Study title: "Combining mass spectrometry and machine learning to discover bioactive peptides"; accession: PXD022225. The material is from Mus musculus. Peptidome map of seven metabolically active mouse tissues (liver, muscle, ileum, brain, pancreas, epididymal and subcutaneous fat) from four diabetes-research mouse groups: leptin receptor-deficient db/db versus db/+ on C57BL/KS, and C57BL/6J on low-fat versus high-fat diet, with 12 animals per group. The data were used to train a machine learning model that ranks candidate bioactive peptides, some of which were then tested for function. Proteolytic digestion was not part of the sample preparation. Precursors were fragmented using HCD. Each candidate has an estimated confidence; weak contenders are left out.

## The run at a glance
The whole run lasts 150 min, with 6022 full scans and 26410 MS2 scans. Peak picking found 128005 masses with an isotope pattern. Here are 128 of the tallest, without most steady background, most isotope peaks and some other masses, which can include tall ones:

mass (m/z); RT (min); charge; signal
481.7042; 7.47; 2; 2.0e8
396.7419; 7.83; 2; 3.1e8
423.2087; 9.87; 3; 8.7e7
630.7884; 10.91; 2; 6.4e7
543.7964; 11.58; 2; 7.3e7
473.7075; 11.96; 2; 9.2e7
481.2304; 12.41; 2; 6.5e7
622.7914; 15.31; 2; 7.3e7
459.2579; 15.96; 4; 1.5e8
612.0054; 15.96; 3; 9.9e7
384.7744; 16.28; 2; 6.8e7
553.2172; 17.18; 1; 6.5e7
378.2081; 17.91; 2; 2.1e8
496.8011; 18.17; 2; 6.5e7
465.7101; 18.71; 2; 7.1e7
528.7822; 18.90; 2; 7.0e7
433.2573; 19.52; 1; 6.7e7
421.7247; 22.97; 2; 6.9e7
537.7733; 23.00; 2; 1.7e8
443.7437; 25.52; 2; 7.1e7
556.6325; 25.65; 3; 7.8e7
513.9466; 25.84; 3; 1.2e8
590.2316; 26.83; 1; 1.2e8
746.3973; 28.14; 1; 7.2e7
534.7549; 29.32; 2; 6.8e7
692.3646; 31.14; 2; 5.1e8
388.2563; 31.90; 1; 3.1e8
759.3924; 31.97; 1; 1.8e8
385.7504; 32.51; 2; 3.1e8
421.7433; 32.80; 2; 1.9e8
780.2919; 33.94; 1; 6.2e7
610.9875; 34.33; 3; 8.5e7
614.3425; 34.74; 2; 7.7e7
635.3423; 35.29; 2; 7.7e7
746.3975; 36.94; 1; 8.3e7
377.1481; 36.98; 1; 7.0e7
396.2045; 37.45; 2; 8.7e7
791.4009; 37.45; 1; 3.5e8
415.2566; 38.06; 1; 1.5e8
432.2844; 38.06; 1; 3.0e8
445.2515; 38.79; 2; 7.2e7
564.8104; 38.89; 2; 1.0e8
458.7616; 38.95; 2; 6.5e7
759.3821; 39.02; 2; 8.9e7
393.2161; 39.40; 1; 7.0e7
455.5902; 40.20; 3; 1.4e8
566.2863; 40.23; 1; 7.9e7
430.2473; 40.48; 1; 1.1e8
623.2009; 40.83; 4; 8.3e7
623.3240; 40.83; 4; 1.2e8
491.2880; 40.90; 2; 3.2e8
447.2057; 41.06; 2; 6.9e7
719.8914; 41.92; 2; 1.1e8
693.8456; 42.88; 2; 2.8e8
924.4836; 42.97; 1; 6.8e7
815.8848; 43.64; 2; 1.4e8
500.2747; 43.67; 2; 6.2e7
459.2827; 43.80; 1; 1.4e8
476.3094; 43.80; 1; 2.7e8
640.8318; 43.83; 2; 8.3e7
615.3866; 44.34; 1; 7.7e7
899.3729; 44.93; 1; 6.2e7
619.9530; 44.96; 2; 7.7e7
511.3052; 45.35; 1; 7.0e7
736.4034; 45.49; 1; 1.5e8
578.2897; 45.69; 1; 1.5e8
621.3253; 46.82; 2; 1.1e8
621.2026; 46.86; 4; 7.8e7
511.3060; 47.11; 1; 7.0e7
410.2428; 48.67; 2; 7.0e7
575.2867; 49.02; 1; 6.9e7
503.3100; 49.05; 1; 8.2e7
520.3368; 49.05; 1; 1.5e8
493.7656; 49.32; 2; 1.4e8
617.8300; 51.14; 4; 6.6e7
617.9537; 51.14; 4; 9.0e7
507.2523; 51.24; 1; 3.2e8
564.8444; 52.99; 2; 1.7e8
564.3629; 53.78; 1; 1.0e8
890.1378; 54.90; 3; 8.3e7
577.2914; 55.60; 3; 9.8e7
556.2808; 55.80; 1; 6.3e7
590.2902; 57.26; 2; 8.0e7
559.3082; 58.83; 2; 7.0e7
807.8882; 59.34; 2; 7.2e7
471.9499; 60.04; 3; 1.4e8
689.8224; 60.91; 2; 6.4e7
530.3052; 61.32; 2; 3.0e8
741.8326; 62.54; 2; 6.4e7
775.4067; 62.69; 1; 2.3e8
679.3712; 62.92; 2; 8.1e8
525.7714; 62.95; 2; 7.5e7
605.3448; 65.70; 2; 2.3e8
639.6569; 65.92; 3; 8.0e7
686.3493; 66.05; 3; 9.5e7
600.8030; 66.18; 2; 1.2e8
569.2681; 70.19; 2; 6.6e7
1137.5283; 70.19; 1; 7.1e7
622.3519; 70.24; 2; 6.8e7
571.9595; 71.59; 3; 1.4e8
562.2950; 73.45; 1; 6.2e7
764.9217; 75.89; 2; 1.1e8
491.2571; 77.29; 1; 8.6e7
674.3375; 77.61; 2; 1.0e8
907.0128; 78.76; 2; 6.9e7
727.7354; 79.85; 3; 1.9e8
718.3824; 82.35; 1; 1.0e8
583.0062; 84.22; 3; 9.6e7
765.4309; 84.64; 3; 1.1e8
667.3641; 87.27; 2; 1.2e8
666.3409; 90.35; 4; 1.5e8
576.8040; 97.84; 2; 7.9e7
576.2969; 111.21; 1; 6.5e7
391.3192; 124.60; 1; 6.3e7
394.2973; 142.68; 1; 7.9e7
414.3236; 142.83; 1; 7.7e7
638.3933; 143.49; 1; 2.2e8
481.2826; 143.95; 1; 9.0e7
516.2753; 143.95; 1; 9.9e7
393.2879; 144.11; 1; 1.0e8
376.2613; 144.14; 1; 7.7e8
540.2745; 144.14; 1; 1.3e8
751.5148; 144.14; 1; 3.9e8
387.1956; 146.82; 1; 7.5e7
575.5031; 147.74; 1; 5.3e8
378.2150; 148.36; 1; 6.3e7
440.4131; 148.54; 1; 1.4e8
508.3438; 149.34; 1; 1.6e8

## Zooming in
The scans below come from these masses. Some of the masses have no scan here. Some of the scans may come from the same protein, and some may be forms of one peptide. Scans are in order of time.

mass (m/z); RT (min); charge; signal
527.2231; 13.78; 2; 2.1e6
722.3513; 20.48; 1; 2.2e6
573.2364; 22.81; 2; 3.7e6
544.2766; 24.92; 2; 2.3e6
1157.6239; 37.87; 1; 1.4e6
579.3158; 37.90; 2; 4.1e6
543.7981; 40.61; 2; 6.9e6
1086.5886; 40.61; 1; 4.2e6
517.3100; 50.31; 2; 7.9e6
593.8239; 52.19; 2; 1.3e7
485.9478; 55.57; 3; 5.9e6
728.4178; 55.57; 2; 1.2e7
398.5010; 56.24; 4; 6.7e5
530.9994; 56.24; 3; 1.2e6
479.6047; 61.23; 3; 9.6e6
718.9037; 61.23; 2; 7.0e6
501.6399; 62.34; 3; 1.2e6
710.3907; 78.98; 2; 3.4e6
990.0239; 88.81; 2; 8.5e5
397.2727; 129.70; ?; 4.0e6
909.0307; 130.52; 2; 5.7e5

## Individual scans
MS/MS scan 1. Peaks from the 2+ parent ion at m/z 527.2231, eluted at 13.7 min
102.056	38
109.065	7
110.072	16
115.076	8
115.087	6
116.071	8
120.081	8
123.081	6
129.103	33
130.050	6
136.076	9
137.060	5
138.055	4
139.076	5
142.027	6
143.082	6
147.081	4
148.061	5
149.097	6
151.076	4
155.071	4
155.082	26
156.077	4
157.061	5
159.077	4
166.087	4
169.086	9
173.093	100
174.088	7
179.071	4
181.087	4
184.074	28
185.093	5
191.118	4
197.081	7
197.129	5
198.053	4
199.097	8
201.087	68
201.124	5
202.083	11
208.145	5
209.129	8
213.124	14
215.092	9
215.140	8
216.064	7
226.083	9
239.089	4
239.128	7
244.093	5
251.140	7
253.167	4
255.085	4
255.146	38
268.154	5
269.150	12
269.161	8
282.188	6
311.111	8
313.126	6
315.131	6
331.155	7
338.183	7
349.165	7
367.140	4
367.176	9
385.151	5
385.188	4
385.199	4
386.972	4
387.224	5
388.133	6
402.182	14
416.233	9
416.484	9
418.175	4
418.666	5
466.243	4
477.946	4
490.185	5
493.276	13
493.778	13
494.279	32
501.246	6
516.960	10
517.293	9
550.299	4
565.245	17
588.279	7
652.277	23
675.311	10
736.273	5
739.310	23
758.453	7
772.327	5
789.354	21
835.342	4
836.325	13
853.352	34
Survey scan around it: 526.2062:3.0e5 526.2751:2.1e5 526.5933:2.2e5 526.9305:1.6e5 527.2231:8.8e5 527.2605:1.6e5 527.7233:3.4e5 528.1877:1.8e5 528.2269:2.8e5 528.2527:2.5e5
Peptide: AENSSYM[+15.9949]HV, almost certain
What each peak is: 173.093 is a2, 201.087 is b2, 255.146 is y2, 102.056 is imm. E, 853.352 is y7, 652.277 is y5, 739.310 is y6, 789.354 is y7-CH4SO, 565.245 is y4, 110.072 is imm. H, 402.182 is y3, 836.325 is y7-NH3, 675.311 is y6-CH4SO, 136.076 is imm. Y, 338.183 is y3-CH4SO, 588.279 is y5-CH4SO, 315.131 is b3, 501.246 is y4-CH4SO, 418.666 is y7-NH3 2+, 835.342 is y7-H2O, 418.175 is y7-H2O 2+

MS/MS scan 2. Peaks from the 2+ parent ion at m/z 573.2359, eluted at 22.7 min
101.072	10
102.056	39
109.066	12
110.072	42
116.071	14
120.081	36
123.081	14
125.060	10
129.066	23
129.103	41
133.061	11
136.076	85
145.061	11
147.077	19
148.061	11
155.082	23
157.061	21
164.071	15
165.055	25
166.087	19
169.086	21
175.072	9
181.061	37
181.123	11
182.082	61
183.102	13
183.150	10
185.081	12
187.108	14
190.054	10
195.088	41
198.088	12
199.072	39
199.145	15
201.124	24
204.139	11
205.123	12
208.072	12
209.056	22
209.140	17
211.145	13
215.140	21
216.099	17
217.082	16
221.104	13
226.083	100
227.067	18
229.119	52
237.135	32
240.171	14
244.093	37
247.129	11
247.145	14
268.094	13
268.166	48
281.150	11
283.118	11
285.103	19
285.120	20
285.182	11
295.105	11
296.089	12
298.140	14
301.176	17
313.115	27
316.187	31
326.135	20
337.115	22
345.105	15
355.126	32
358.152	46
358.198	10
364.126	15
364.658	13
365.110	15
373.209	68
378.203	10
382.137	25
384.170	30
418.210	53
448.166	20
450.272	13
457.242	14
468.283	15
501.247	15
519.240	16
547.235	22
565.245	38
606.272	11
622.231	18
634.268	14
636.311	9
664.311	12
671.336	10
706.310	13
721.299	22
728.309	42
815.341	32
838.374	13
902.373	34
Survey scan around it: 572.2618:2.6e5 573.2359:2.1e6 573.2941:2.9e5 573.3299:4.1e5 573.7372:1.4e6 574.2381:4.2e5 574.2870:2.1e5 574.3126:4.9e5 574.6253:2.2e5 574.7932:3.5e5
Peptide: ENSSYM[+15.9949]HVY, almost certain
What each peak is: 226.083 is b2-H2O, 136.076 is imm. Y, 182.082 is y1, 418.210 is y3, 110.072 is imm. H, 728.309 is y5, 102.056 is a1, 565.245 is y4, 244.093 is b2, 902.373 is y7, 815.341 is y6, 384.170 is internal-M[+15.9949]HV, 313.115 is b3-H2O, 547.235 is y4-H2O, 448.166 is internal-YM[+15.9949]H, 227.067 is b2-NH3, 216.099 is a2, 164.071 is y1-H2O, 501.247 is y4-CH4SO, 838.374 is y7-CH4SO, 364.658 is y5 2+, 664.311 is y5-CH4SO, 281.150 is y2

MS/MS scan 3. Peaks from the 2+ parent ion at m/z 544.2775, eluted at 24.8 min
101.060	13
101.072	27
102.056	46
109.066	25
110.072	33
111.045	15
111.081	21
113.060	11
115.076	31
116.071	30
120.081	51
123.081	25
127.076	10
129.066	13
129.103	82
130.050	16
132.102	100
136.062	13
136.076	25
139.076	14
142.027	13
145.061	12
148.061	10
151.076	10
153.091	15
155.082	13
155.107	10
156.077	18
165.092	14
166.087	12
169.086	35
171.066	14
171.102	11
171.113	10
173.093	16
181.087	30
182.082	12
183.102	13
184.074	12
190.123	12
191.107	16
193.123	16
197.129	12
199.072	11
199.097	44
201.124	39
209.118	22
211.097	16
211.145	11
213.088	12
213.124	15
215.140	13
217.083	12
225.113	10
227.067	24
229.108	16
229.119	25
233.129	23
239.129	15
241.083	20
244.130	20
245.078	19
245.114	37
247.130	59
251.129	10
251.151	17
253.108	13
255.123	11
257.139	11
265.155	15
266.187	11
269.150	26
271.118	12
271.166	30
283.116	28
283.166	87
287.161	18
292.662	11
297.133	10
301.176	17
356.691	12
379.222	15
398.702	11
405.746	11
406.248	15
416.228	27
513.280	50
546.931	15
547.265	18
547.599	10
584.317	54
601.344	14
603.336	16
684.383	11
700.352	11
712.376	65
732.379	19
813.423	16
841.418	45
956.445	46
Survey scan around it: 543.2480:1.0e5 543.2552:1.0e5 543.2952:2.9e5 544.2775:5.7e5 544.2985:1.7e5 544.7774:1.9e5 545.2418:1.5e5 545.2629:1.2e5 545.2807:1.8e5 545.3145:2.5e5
Peptide: IRGADAQEDL, highly likely
What each peak is: 132.102 is y1, 712.376 is b7, 247.130 is y2, 584.317 is b6, 513.280 is b5, 956.445 is b9, 102.056 is imm. E, 841.418 is b8, 101.072 is imm. Q, 229.119 is y2-H2O, 813.423 is a8, 356.691 is b7 2+, 684.383 is a7, 292.662 is b6 2+

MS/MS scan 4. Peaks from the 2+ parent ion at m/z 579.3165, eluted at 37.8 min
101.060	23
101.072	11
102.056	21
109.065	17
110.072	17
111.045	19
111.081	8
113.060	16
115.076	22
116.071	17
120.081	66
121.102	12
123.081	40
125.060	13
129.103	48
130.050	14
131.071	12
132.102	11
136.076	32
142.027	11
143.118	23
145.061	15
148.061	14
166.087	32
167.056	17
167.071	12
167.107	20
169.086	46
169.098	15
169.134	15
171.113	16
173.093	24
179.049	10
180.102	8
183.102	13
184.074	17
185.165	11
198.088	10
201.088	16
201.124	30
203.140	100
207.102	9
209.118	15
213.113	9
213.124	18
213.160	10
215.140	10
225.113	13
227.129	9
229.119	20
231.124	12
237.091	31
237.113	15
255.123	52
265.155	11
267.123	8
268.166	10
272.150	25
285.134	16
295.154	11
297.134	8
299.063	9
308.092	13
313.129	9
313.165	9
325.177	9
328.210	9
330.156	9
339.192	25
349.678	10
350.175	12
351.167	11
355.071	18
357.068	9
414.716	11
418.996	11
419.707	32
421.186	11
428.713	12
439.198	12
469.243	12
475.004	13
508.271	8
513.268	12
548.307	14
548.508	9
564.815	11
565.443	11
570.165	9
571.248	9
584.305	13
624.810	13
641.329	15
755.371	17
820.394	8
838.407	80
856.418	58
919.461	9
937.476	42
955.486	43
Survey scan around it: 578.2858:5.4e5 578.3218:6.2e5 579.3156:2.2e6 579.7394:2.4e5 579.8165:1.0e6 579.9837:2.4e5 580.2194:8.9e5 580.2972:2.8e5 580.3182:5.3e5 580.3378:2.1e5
Peptide: APVSTGAGGGTVLA, almost certain
What each peak is: 203.140 is y2, 838.407 is b11-H2O, 856.418 is b11, 955.486 is b12, 937.476 is b12-H2O, 755.371 is b10, 641.329 is b8, 169.098 is b2, 584.305 is b7, 513.268 is b6, 268.166 is b3

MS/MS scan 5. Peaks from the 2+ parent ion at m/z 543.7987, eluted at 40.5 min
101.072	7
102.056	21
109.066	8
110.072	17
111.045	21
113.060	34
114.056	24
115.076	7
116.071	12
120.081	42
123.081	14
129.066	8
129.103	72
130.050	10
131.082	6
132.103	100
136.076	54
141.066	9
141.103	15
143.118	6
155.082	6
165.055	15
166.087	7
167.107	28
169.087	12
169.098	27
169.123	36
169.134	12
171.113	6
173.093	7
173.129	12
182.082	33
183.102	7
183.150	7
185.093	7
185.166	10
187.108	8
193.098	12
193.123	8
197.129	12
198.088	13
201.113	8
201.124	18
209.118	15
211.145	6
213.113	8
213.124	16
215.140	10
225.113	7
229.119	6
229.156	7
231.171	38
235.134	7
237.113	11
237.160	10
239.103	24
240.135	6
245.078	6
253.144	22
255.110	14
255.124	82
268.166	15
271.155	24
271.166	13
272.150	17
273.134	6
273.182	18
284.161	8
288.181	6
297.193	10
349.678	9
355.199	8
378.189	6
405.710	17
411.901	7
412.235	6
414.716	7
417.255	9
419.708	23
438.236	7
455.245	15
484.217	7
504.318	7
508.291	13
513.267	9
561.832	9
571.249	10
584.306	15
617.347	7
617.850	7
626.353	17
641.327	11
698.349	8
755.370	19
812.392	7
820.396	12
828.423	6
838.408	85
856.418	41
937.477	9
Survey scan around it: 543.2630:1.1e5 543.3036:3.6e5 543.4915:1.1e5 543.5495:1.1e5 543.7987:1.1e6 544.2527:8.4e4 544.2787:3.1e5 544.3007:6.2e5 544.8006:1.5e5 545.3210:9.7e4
Relative to scan 4, the neutral mass is about 71.04 Da lighter. Recurring here: that scan's b2, b3, b6, b7, b8, b10 and b11. Shifted by that mass: that scan's y2 to 132.103 (y1 here).
Peptide: APVSTGAGGGTVL, almost certain
What each peak is: 132.103 is y1, 838.408 is b11-H2O, 856.418 is b11, 231.171 is y2, 169.098 is b2, 755.370 is b10, 268.166 is b3, 584.306 is b7, 141.103 is a2, 641.327 is b8, 937.477 is b12-H2O, 513.267 is b6, 355.199 is b4, 284.161 is internal-PVS, 698.349 is b9, 438.236 is b5-H2O, 828.423 is a11

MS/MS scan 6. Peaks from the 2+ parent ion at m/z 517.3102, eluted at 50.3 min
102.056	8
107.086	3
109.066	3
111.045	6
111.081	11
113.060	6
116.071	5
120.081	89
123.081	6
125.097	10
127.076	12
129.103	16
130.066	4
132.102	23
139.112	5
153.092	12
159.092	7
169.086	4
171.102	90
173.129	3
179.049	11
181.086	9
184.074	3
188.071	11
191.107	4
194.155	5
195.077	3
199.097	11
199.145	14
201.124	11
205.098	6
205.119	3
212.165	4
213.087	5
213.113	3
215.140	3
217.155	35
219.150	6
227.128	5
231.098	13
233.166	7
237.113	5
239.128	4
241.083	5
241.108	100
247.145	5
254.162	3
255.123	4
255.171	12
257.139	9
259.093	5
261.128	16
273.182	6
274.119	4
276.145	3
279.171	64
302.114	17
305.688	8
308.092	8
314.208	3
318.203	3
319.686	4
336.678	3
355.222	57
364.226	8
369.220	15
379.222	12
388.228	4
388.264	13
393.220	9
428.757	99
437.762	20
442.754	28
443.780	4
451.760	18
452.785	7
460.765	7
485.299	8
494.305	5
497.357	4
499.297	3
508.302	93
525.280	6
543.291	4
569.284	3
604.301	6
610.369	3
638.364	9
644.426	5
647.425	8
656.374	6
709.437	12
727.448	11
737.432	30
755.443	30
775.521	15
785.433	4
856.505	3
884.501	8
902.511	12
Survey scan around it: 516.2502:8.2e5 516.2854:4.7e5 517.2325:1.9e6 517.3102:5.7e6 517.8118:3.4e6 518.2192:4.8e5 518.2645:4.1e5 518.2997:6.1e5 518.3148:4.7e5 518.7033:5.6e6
Peptide: EEKRLVFL, almost certain
What each peak is: 508.302 is precursor-H2O 2+, 120.081 is imm. F, 279.171 is y2, 737.432 is b6-H2O, 755.443 is b6, 442.754 is b7-H2O 2+, 132.102 is y1, 451.760 is b7 2+, 369.220 is b6-H2O 2+, 775.521 is y6, 231.098 is a2, 388.264 is y6 2+, 902.511 is b7, 727.448 is a6, 638.364 is b5-H2O, 884.501 is b7-H2O, 647.425 is y5, 102.056 is a1, 452.785 is y7 2+, 656.374 is b5, 525.280 is b4-H2O, 241.083 is b2-H2O, 259.093 is b2, 543.291 is b4, 319.686 is b5-H2O 2+, 443.780 is y7-H2O 2+, 497.357 is internal-KRLV

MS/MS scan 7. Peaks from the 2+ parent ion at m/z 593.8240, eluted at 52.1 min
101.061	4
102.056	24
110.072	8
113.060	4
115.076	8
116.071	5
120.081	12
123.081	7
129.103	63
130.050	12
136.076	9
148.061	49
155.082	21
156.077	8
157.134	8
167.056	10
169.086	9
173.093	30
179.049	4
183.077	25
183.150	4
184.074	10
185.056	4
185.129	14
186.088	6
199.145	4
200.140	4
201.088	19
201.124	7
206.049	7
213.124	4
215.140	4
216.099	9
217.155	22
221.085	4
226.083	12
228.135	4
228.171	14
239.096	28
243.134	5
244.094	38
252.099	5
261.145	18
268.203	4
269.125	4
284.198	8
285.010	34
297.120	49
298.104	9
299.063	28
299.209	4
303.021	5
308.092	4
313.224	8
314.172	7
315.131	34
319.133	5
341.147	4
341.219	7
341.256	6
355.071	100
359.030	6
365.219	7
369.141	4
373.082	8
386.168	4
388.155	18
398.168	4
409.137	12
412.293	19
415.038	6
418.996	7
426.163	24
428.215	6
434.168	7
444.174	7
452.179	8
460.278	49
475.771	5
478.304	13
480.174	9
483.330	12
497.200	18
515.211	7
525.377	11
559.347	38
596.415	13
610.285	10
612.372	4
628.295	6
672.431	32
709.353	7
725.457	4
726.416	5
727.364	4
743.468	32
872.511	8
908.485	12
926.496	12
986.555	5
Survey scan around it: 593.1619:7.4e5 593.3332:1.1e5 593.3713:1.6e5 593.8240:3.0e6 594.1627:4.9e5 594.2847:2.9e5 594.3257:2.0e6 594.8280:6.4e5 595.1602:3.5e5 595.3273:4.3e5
Peptide: EANEALVKALE, almost certain
What each peak is: 460.278 is y4, 148.061 is y1, 297.120 is b3-H2O, 559.347 is y5, 244.094 is internal-NE, 315.131 is b3, 672.431 is y6, 743.468 is y7, 173.093 is a2, 183.077 is b2-H2O, 102.056 is a1, 426.163 is b4-H2O, 201.088 is b2, 412.293 is internal-ALVK, 497.200 is b5-H2O, 261.145 is y2, 228.171 is internal-VK, 185.129 is internal-AL, 926.496 is b9, 226.083 is internal-NE-H2O, 908.485 is b9-H2O, 130.050 is y1-H2O, 610.285 is b6-H2O, 216.099 is internal-NE-CO, 298.104 is b3-NH3, 157.134 is internal-AL-CO, 872.511 is y8, 313.224 is internal-KAL, 284.198 is internal-ALV, 444.174 is b4, 515.211 is b5, 709.353 is b7-H2O, 314.172 is y3-H2O, 428.215 is internal-NEAL, 341.256 is internal-LVK, 628.295 is b6, 186.088 is internal-AN, 986.555 is y9, 243.134 is y2-H2O, 727.364 is b7, 725.457 is y7-H2O, 299.209 is internal-VKA, 386.168 is internal-ANEA, 200.140 is internal-KA

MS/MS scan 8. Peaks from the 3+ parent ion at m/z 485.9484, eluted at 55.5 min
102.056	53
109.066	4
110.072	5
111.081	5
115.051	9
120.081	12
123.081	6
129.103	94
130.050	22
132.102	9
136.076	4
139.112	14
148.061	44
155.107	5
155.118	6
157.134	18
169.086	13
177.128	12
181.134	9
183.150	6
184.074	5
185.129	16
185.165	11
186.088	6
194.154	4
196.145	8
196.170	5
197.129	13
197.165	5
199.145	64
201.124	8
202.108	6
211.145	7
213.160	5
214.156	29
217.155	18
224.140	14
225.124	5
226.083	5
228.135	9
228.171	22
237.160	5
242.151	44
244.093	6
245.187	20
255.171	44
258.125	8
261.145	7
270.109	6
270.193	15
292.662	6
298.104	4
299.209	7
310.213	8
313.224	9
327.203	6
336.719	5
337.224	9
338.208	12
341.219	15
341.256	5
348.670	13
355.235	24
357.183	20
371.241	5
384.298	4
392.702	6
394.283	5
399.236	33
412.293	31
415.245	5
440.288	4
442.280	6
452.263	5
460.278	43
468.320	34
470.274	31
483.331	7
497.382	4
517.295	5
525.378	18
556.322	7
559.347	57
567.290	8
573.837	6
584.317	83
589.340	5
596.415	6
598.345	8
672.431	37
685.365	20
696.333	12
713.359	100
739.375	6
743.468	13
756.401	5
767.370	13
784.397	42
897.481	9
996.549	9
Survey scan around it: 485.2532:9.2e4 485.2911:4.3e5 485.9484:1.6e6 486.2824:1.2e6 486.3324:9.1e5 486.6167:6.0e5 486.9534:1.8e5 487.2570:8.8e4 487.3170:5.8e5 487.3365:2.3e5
Compared with scan 7, this peptide measures about 269.19 Da heavier. The peaks in common include that scan's y1, y2, y4, y5, y6 and y7. Shifted by that mass: that scan's b2 to 470.274 (b4 here), b3 to 584.317 (b5 here), b4 to 713.359 (b6 here), b5 to 784.397 (b7 here), b6 to 897.481 (b8 here).
Peptide: RIEANEALVKALE, almost certain
What each peak is: 713.359 is b6, 584.317 is b5, 559.347 is y5, 102.056 is imm. E, 148.061 is y1, 460.278 is y4, 784.397 is b7, 672.431 is y6, 399.236 is b3, 470.274 is b4, 412.293 is internal-ALVK, 130.050 is y1-H2O, 228.171 is internal-VK, 685.365 is a6, 357.183 is b6 2+, 157.134 is internal-AL-CO, 185.129 is internal-AL, 270.193 is b2, 743.468 is y7, 767.370 is b7-NH3, 348.670 is b6-NH3 2+, 696.333 is b6-NH3, 185.165 is internal-LV-CO, 996.549 is b9, 897.481 is b8, 313.224 is internal-KAL, 567.290 is b5-NH3, 598.345 is b11 2+, 556.322 is a5, 299.209 is internal-VKA, 261.145 is y2, 244.093 is internal-NE, 442.280 is a4, 292.662 is b5 2+, 186.088 is internal-AN, 392.702 is b7 2+, 341.256 is internal-LVK, 589.340 is b11-H2O 2+, 452.263 is b4-H2O, 371.241 is a3, 336.719 is y6 2+, 756.401 is a7, 213.160 is internal-LV, 226.083 is internal-NE-H2O

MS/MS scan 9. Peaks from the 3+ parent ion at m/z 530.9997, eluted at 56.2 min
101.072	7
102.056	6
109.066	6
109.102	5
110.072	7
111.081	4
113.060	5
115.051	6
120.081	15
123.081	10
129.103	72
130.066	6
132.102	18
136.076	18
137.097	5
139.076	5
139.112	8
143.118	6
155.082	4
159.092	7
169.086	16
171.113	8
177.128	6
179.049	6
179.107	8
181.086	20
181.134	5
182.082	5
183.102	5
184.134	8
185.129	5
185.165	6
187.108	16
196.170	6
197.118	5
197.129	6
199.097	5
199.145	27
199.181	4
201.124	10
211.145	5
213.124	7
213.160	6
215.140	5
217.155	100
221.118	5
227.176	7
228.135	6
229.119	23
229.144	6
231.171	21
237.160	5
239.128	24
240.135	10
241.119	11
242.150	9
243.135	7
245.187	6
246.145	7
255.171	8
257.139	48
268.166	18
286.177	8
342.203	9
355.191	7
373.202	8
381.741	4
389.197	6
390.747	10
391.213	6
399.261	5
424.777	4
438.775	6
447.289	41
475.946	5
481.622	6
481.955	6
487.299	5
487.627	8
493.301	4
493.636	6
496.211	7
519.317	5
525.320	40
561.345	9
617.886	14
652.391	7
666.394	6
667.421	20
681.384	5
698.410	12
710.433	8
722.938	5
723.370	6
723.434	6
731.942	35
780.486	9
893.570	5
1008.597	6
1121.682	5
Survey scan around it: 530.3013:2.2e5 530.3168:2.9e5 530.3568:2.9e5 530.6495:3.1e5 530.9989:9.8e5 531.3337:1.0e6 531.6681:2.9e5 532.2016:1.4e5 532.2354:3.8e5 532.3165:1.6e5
Peptide: KEVLLDIKRHLNL, almost certain
What each peak is: 447.289 is y7 2+, 525.320 is precursor-NH3 3+, 731.942 is y12 2+, 229.119 is y2-NH3, 667.421 is y11 2+, 132.102 is y1, 617.886 is y10 2+, 698.410 is b6, 241.119 is b2-NH3, 240.135 is b2-H2O, 390.747 is y6 2+, 342.203 is y3-NH3, 561.345 is y9 2+, 780.486 is y6, 110.072 is imm. H, 246.145 is y2, 652.391 is y5, 102.056 is imm. E, 228.135 is y2-H2O, 723.434 is y12-NH3 2+, 1008.597 is y8, 438.775 is y7-NH3 2+, 722.938 is y12-H2O 2+, 1121.682 is y9, 681.384 is b6-NH3, 893.570 is y7

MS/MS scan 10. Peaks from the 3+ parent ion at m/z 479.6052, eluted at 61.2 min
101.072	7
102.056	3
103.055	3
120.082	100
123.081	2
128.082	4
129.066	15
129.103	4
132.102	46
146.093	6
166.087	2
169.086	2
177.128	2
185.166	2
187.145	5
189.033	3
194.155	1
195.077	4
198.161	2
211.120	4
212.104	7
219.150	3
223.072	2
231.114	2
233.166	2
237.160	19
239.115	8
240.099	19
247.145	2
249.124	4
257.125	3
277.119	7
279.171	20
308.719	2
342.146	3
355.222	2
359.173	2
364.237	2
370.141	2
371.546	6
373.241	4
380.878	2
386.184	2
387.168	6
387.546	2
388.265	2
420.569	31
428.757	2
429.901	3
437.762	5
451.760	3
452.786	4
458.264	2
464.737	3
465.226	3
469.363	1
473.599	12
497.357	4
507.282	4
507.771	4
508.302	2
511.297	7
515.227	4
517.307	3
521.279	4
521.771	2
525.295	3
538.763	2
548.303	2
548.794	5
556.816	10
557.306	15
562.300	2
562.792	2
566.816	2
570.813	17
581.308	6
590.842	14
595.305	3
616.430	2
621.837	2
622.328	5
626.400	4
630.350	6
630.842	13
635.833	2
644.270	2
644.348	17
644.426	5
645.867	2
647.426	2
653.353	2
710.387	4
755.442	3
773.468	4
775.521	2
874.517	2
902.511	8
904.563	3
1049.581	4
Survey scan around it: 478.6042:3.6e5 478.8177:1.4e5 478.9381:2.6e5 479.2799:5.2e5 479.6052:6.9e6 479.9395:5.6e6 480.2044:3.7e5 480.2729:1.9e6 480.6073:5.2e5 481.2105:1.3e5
Against scan 6, the neutral mass is about 403.19 Da heavier. Shared peaks include scan 6's y1, y2, y5, y6, y6 2+ and y7 2+. Moved by the same mass, divided by the ion's charge: scan 6's b7 2+ to 653.353 (b10 2+ here).
Peptide: QQFEEKRLVFL, almost certain
What each peak is: 120.082 is imm. F, 132.102 is y1, 279.171 is y2, 240.099 is b2-NH3, 644.348 is b10-H2O 2+, 570.813 is b9-H2O 2+, 590.842 is y9 2+, 473.599 is precursor-H2O 3+, 239.115 is b2-H2O, 277.119 is internal-FE, 101.072 is a1, 387.168 is b3-NH3, 249.124 is internal-FE-CO, 521.279 is b8-H2O 2+, 497.357 is internal-KRLV, 452.786 is y7 2+, 515.227 is b4-H2O, 219.150 is internal-VF-CO, 102.056 is imm. E, 257.125 is b2, 517.307 is y8 2+, 904.563 is y7, 464.737 is b7-H2O 2+, 465.226 is b7-NH3 2+, 653.353 is b10 2+, 508.302 is y8-H2O 2+, 386.184 is b3-H2O, 647.426 is y5, 775.521 is y6, 645.867 is y10-H2O 2+, 521.771 is b8-NH3 2+, 644.270 is b5-H2O, 388.265 is y6 2+, 247.145 is internal-VF

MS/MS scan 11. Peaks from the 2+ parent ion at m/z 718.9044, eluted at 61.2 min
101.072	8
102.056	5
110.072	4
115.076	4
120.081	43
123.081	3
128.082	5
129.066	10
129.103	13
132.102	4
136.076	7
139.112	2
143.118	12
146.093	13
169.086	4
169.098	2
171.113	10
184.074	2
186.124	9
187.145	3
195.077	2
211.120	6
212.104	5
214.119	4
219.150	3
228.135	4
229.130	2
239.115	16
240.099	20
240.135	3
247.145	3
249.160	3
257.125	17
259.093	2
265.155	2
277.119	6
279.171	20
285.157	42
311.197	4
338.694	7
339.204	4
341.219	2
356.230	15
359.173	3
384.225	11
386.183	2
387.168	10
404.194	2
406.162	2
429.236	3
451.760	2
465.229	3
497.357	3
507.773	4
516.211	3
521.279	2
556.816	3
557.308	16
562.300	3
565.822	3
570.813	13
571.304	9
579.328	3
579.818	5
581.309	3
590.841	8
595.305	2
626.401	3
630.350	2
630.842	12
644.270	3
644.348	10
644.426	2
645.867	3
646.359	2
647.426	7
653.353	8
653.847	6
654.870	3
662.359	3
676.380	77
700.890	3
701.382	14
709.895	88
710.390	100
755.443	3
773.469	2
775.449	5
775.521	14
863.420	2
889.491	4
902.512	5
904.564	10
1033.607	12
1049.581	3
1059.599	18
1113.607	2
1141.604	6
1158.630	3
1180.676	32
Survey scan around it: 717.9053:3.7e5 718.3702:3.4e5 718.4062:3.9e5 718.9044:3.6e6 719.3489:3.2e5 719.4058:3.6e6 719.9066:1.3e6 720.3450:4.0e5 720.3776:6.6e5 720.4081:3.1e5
Same neutral mass as scan 10, at another charge and at about the same time. The peaks in common include that scan's b2, b10 2+, y1, y2, y5, y6, y7 and y9 2+.
Peptide: QQFEEKRLVFL, almost certain
What each peak is: 710.390 is precursor-NH3 2+, 709.895 is precursor-H2O 2+, 120.081 is imm. F, 1180.676 is y9, 240.099 is b2-NH3, 279.171 is y2, 257.125 is b2, 239.115 is b2-H2O, 775.521 is y6, 570.813 is b9-H2O 2+, 1033.607 is y8, 387.168 is b3-NH3, 904.564 is y7, 644.348 is b10-H2O 2+, 571.304 is b9-NH3 2+, 101.072 is a1, 590.841 is y9 2+, 653.353 is b10 2+, 647.426 is y5, 277.119 is internal-FE, 1141.604 is b9-NH3, 102.056 is imm. E, 579.818 is b9 2+, 132.102 is y1, 1158.630 is b9, 247.145 is internal-VF, 516.211 is b4-NH3, 654.870 is y10 2+, 644.270 is b5-H2O, 465.229 is b7-NH3 2+, 219.150 is internal-VF-CO, 497.357 is internal-KRLV, 645.867 is y10-H2O 2+, 229.130 is a2, 386.183 is b3-H2O, 646.359 is y10-NH3 2+, 259.093 is internal-EE, 521.279 is b8-H2O 2+, 404.194 is b3, 406.162 is internal-FEE

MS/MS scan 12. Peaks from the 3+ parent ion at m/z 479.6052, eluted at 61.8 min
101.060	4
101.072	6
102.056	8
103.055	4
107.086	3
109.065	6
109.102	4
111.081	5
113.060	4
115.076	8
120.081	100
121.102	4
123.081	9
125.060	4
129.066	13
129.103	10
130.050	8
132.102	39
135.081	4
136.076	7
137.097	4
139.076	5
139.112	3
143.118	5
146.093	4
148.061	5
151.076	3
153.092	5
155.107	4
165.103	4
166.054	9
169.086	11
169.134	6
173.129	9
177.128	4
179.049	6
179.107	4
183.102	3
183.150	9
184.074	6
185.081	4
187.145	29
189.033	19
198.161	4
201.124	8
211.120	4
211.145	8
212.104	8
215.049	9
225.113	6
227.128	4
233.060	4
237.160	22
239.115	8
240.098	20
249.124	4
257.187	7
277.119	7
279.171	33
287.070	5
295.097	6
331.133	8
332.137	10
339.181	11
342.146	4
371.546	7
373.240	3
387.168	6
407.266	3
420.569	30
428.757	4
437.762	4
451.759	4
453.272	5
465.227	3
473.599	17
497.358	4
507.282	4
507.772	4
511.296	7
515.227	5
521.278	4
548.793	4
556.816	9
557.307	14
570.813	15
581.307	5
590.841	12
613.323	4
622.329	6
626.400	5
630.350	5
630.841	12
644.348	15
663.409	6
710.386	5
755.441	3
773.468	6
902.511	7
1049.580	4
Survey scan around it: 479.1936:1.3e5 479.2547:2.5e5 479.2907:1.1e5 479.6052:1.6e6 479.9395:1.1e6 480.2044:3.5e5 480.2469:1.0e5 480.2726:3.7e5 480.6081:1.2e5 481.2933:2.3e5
Same precursor as scan 10. Shared peaks include that scan's y1, y2 and y9 2+.
Peptide: QQFEEKRLVFL, highly likely
What each peak is: 120.081 is imm. F, 132.102 is y1, 279.171 is y2, 240.098 is b2-NH3, 473.599 is precursor-H2O 3+, 570.813 is b9-H2O 2+, 644.348 is b10-H2O 2+, 590.841 is y9 2+, 102.056 is imm. E, 239.115 is b2-H2O, 101.072 is a1, 387.168 is b3-NH3, 515.227 is b4-H2O, 521.278 is b8-H2O 2+, 497.358 is internal-KRLV, 465.227 is b7-NH3 2+

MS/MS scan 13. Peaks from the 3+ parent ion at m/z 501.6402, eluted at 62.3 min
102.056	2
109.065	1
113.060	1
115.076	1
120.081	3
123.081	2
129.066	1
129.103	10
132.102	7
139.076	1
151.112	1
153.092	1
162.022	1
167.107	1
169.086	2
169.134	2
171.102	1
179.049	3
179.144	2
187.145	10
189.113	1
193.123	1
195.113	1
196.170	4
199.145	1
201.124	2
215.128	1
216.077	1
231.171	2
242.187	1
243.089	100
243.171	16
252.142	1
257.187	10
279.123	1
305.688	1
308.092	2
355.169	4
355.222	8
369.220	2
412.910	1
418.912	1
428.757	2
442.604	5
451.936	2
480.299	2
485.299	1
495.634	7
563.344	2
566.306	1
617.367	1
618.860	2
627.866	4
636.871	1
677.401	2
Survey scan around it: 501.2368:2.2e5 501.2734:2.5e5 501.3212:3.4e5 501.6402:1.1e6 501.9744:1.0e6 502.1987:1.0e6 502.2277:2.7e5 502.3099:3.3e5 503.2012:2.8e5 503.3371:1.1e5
Peptide: EEKRLVFLKEVL, about even
What each peak is: 495.634 is precursor-H2O 3+, 132.102 is y1, 627.866 is b10-H2O 2+, 120.081 is imm. F, 102.056 is a1, 231.171 is y2, 369.220 is b6-H2O 2+, 677.401 is b11-H2O 2+, 563.344 is b9-H2O 2+, 636.871 is b10 2+

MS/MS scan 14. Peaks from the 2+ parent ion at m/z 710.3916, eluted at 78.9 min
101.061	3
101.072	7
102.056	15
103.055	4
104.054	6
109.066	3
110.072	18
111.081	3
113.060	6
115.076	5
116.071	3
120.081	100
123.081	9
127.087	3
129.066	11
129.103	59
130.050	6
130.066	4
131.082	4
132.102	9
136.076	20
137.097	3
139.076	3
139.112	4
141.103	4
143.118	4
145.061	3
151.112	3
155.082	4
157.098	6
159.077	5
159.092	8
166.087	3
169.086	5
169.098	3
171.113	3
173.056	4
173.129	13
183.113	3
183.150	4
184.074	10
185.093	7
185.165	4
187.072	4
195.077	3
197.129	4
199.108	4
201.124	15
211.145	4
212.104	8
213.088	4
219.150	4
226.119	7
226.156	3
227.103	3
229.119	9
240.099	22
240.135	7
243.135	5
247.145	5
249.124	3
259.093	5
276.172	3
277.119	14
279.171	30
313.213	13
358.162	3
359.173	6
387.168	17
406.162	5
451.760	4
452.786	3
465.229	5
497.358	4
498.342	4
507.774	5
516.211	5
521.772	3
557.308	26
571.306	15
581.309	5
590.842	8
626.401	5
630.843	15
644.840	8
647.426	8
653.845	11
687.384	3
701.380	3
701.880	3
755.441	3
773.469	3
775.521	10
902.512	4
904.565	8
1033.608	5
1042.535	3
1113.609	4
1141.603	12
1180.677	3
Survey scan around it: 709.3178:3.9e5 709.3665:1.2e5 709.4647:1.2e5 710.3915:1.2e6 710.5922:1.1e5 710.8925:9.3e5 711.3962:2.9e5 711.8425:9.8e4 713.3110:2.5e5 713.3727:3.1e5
Relative to scan 10, the neutral mass is about 17.03 Da lighter. Shared peaks include scan 10's y1, y2, y5, y6, y7, y7 2+ and y9 2+. Moved by the same mass, divided by the ion's charge: that scan's b2 to 240.099, b10 2+ to 644.840.
Peptide: [-17.0265]-QQFEEKRLVFL, almost certain
What each peak is: 120.081 is imm. F, 279.171 is y2, 240.099 is b2, 387.168 is b3, 102.056 is imm. E, 571.306 is b9 2+, 1141.603 is b9, 775.521 is y6, 132.102 is y1, 904.565 is y7, 212.104 is a2, 644.840 is b10 2+, 590.842 is y9 2+, 647.426 is y5, 101.072 is imm. Q, 359.173 is a3, 1033.608 is y8, 406.162 is internal-FEE, 465.229 is b7 2+, 516.211 is b4, 1113.609 is a9, 497.358 is internal-KRLV, 1042.535 is b8, 701.880 is precursor-NH3 2+, 1180.677 is y9, 701.380 is precursor-H2O 2+, 521.772 is b8 2+, 452.786 is y7 2+

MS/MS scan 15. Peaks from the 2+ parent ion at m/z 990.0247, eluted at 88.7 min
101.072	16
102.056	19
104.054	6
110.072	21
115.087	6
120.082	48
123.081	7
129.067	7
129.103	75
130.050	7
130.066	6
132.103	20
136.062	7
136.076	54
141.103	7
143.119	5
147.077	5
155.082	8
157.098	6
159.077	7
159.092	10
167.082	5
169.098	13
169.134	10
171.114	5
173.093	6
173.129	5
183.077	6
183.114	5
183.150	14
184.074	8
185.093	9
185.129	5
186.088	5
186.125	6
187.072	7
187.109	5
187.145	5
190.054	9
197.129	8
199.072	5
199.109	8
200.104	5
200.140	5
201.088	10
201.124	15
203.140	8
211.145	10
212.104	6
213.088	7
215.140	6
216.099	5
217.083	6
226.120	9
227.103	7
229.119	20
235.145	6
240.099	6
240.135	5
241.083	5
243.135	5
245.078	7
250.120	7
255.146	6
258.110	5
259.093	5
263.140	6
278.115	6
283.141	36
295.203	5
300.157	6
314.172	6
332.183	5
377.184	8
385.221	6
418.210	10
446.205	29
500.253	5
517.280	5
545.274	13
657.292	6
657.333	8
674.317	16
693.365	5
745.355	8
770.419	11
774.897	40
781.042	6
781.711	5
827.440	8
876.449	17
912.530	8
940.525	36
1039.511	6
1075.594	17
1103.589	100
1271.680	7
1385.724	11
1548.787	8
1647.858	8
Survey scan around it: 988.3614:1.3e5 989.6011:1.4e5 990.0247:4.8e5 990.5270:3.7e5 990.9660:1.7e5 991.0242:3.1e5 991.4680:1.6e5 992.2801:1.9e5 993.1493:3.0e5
Peptide: RLDSGQLGLYPANYVEAI, almost certain
What each peak is: 1103.589 is b10, 136.076 is imm. Y, 774.897 is b14 2+, 940.525 is b9, 283.141 is internal-PAN, 446.205 is internal-YPAN, 132.103 is y1, 102.056 is imm. E, 876.449 is y8, 1075.594 is a10, 674.317 is internal-PANYVE, 101.072 is imm. Q, 545.274 is internal-PANYV, 1385.724 is b13, 770.419 is b7, 912.530 is a9, 203.140 is y2, 1647.858 is b15, 827.440 is b8, 377.184 is internal-NYV, 657.333 is b6, 1548.787 is b14, 1271.680 is b12, 300.157 is internal-VEA, 1039.511 is y9, 385.221 is b3, 314.172 is y3-H2O, 693.365 is b13 2+, 332.183 is y3, 185.129 is y2-H2O

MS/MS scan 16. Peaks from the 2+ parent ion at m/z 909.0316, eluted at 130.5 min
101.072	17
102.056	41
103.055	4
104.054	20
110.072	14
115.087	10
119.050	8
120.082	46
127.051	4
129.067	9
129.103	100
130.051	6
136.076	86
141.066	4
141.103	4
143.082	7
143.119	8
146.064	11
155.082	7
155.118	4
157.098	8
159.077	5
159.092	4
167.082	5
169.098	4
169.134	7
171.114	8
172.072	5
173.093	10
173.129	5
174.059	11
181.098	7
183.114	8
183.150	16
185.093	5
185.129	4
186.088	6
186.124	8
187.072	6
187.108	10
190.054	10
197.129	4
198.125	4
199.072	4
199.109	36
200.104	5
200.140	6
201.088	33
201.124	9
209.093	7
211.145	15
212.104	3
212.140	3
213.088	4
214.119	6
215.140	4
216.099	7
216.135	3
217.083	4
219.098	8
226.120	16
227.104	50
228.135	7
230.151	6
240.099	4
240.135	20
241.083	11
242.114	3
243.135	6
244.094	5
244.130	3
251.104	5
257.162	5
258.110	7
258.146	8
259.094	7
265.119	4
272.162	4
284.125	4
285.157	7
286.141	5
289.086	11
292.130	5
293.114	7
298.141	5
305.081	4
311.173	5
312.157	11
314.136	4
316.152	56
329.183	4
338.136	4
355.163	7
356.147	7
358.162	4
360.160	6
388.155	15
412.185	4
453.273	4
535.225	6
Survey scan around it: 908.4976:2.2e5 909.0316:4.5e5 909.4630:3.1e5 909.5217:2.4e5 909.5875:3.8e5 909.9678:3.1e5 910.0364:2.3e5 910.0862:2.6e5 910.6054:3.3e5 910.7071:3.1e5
Peptide: unassigned

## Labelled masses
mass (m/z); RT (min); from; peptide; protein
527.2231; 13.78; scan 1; AENSSYM[+15.9949]HV; Pacsin1
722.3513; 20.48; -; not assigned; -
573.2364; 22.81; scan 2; ENSSYM[+15.9949]HVY; Pacsin1
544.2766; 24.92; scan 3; IRGADAQEDL; Pacsin1
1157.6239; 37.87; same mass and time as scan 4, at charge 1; APVSTGAGGGTVLA; Grp
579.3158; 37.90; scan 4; APVSTGAGGGTVLA; Grp
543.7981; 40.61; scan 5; APVSTGAGGGTVL; Grp
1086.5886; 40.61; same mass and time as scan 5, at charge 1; APVSTGAGGGTVL; Grp
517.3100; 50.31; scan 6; EEKRLVFL; Pacsin1
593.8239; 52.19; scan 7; EANEALVKALE; Atp5f1d
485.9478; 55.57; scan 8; RIEANEALVKALE; Atp5f1d
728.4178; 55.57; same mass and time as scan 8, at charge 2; RIEANEALVKALE; Atp5f1d
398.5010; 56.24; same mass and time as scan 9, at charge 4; KEVLLDIKRHLNL; Pacsin1
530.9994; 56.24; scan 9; KEVLLDIKRHLNL; Pacsin1
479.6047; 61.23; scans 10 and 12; QQFEEKRLVFL; Pacsin1
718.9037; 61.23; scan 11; QQFEEKRLVFL; Pacsin1
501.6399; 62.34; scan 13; EEKRLVFLKEVL (uncertain); Pacsin1, if the peptide is right
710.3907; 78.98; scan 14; [-17.0265]-QQFEEKRLVFL; Pacsin1
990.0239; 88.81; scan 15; RLDSGQLGLYPANYVEAI; Pacsin1
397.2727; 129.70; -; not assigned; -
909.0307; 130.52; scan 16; not assigned; -

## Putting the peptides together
- Scans 1, 2, 3, 6, 9, 10, 11, 12, 14 and 15: 7 peptides of Protein kinase C and casein kinase substrate in neurons protein 1 (Pacsin1, Q61644). These scans cover residues 232-265, 272-281 and 424-441 of its 441 residues. Scan 13 may belong here too.
- Scans 4 and 5: 2 peptides of Gastrin-releasing peptide (Grp, Q8R1I2). These scans cover residues 24-37 of its 146 residues.
- Scans 7 and 8: 2 peptides of ATP synthase F(1) complex subunit delta, mitochondrial (Atp5f1d, Q9D3D9). These scans cover residues 156-168 of its 168 residues.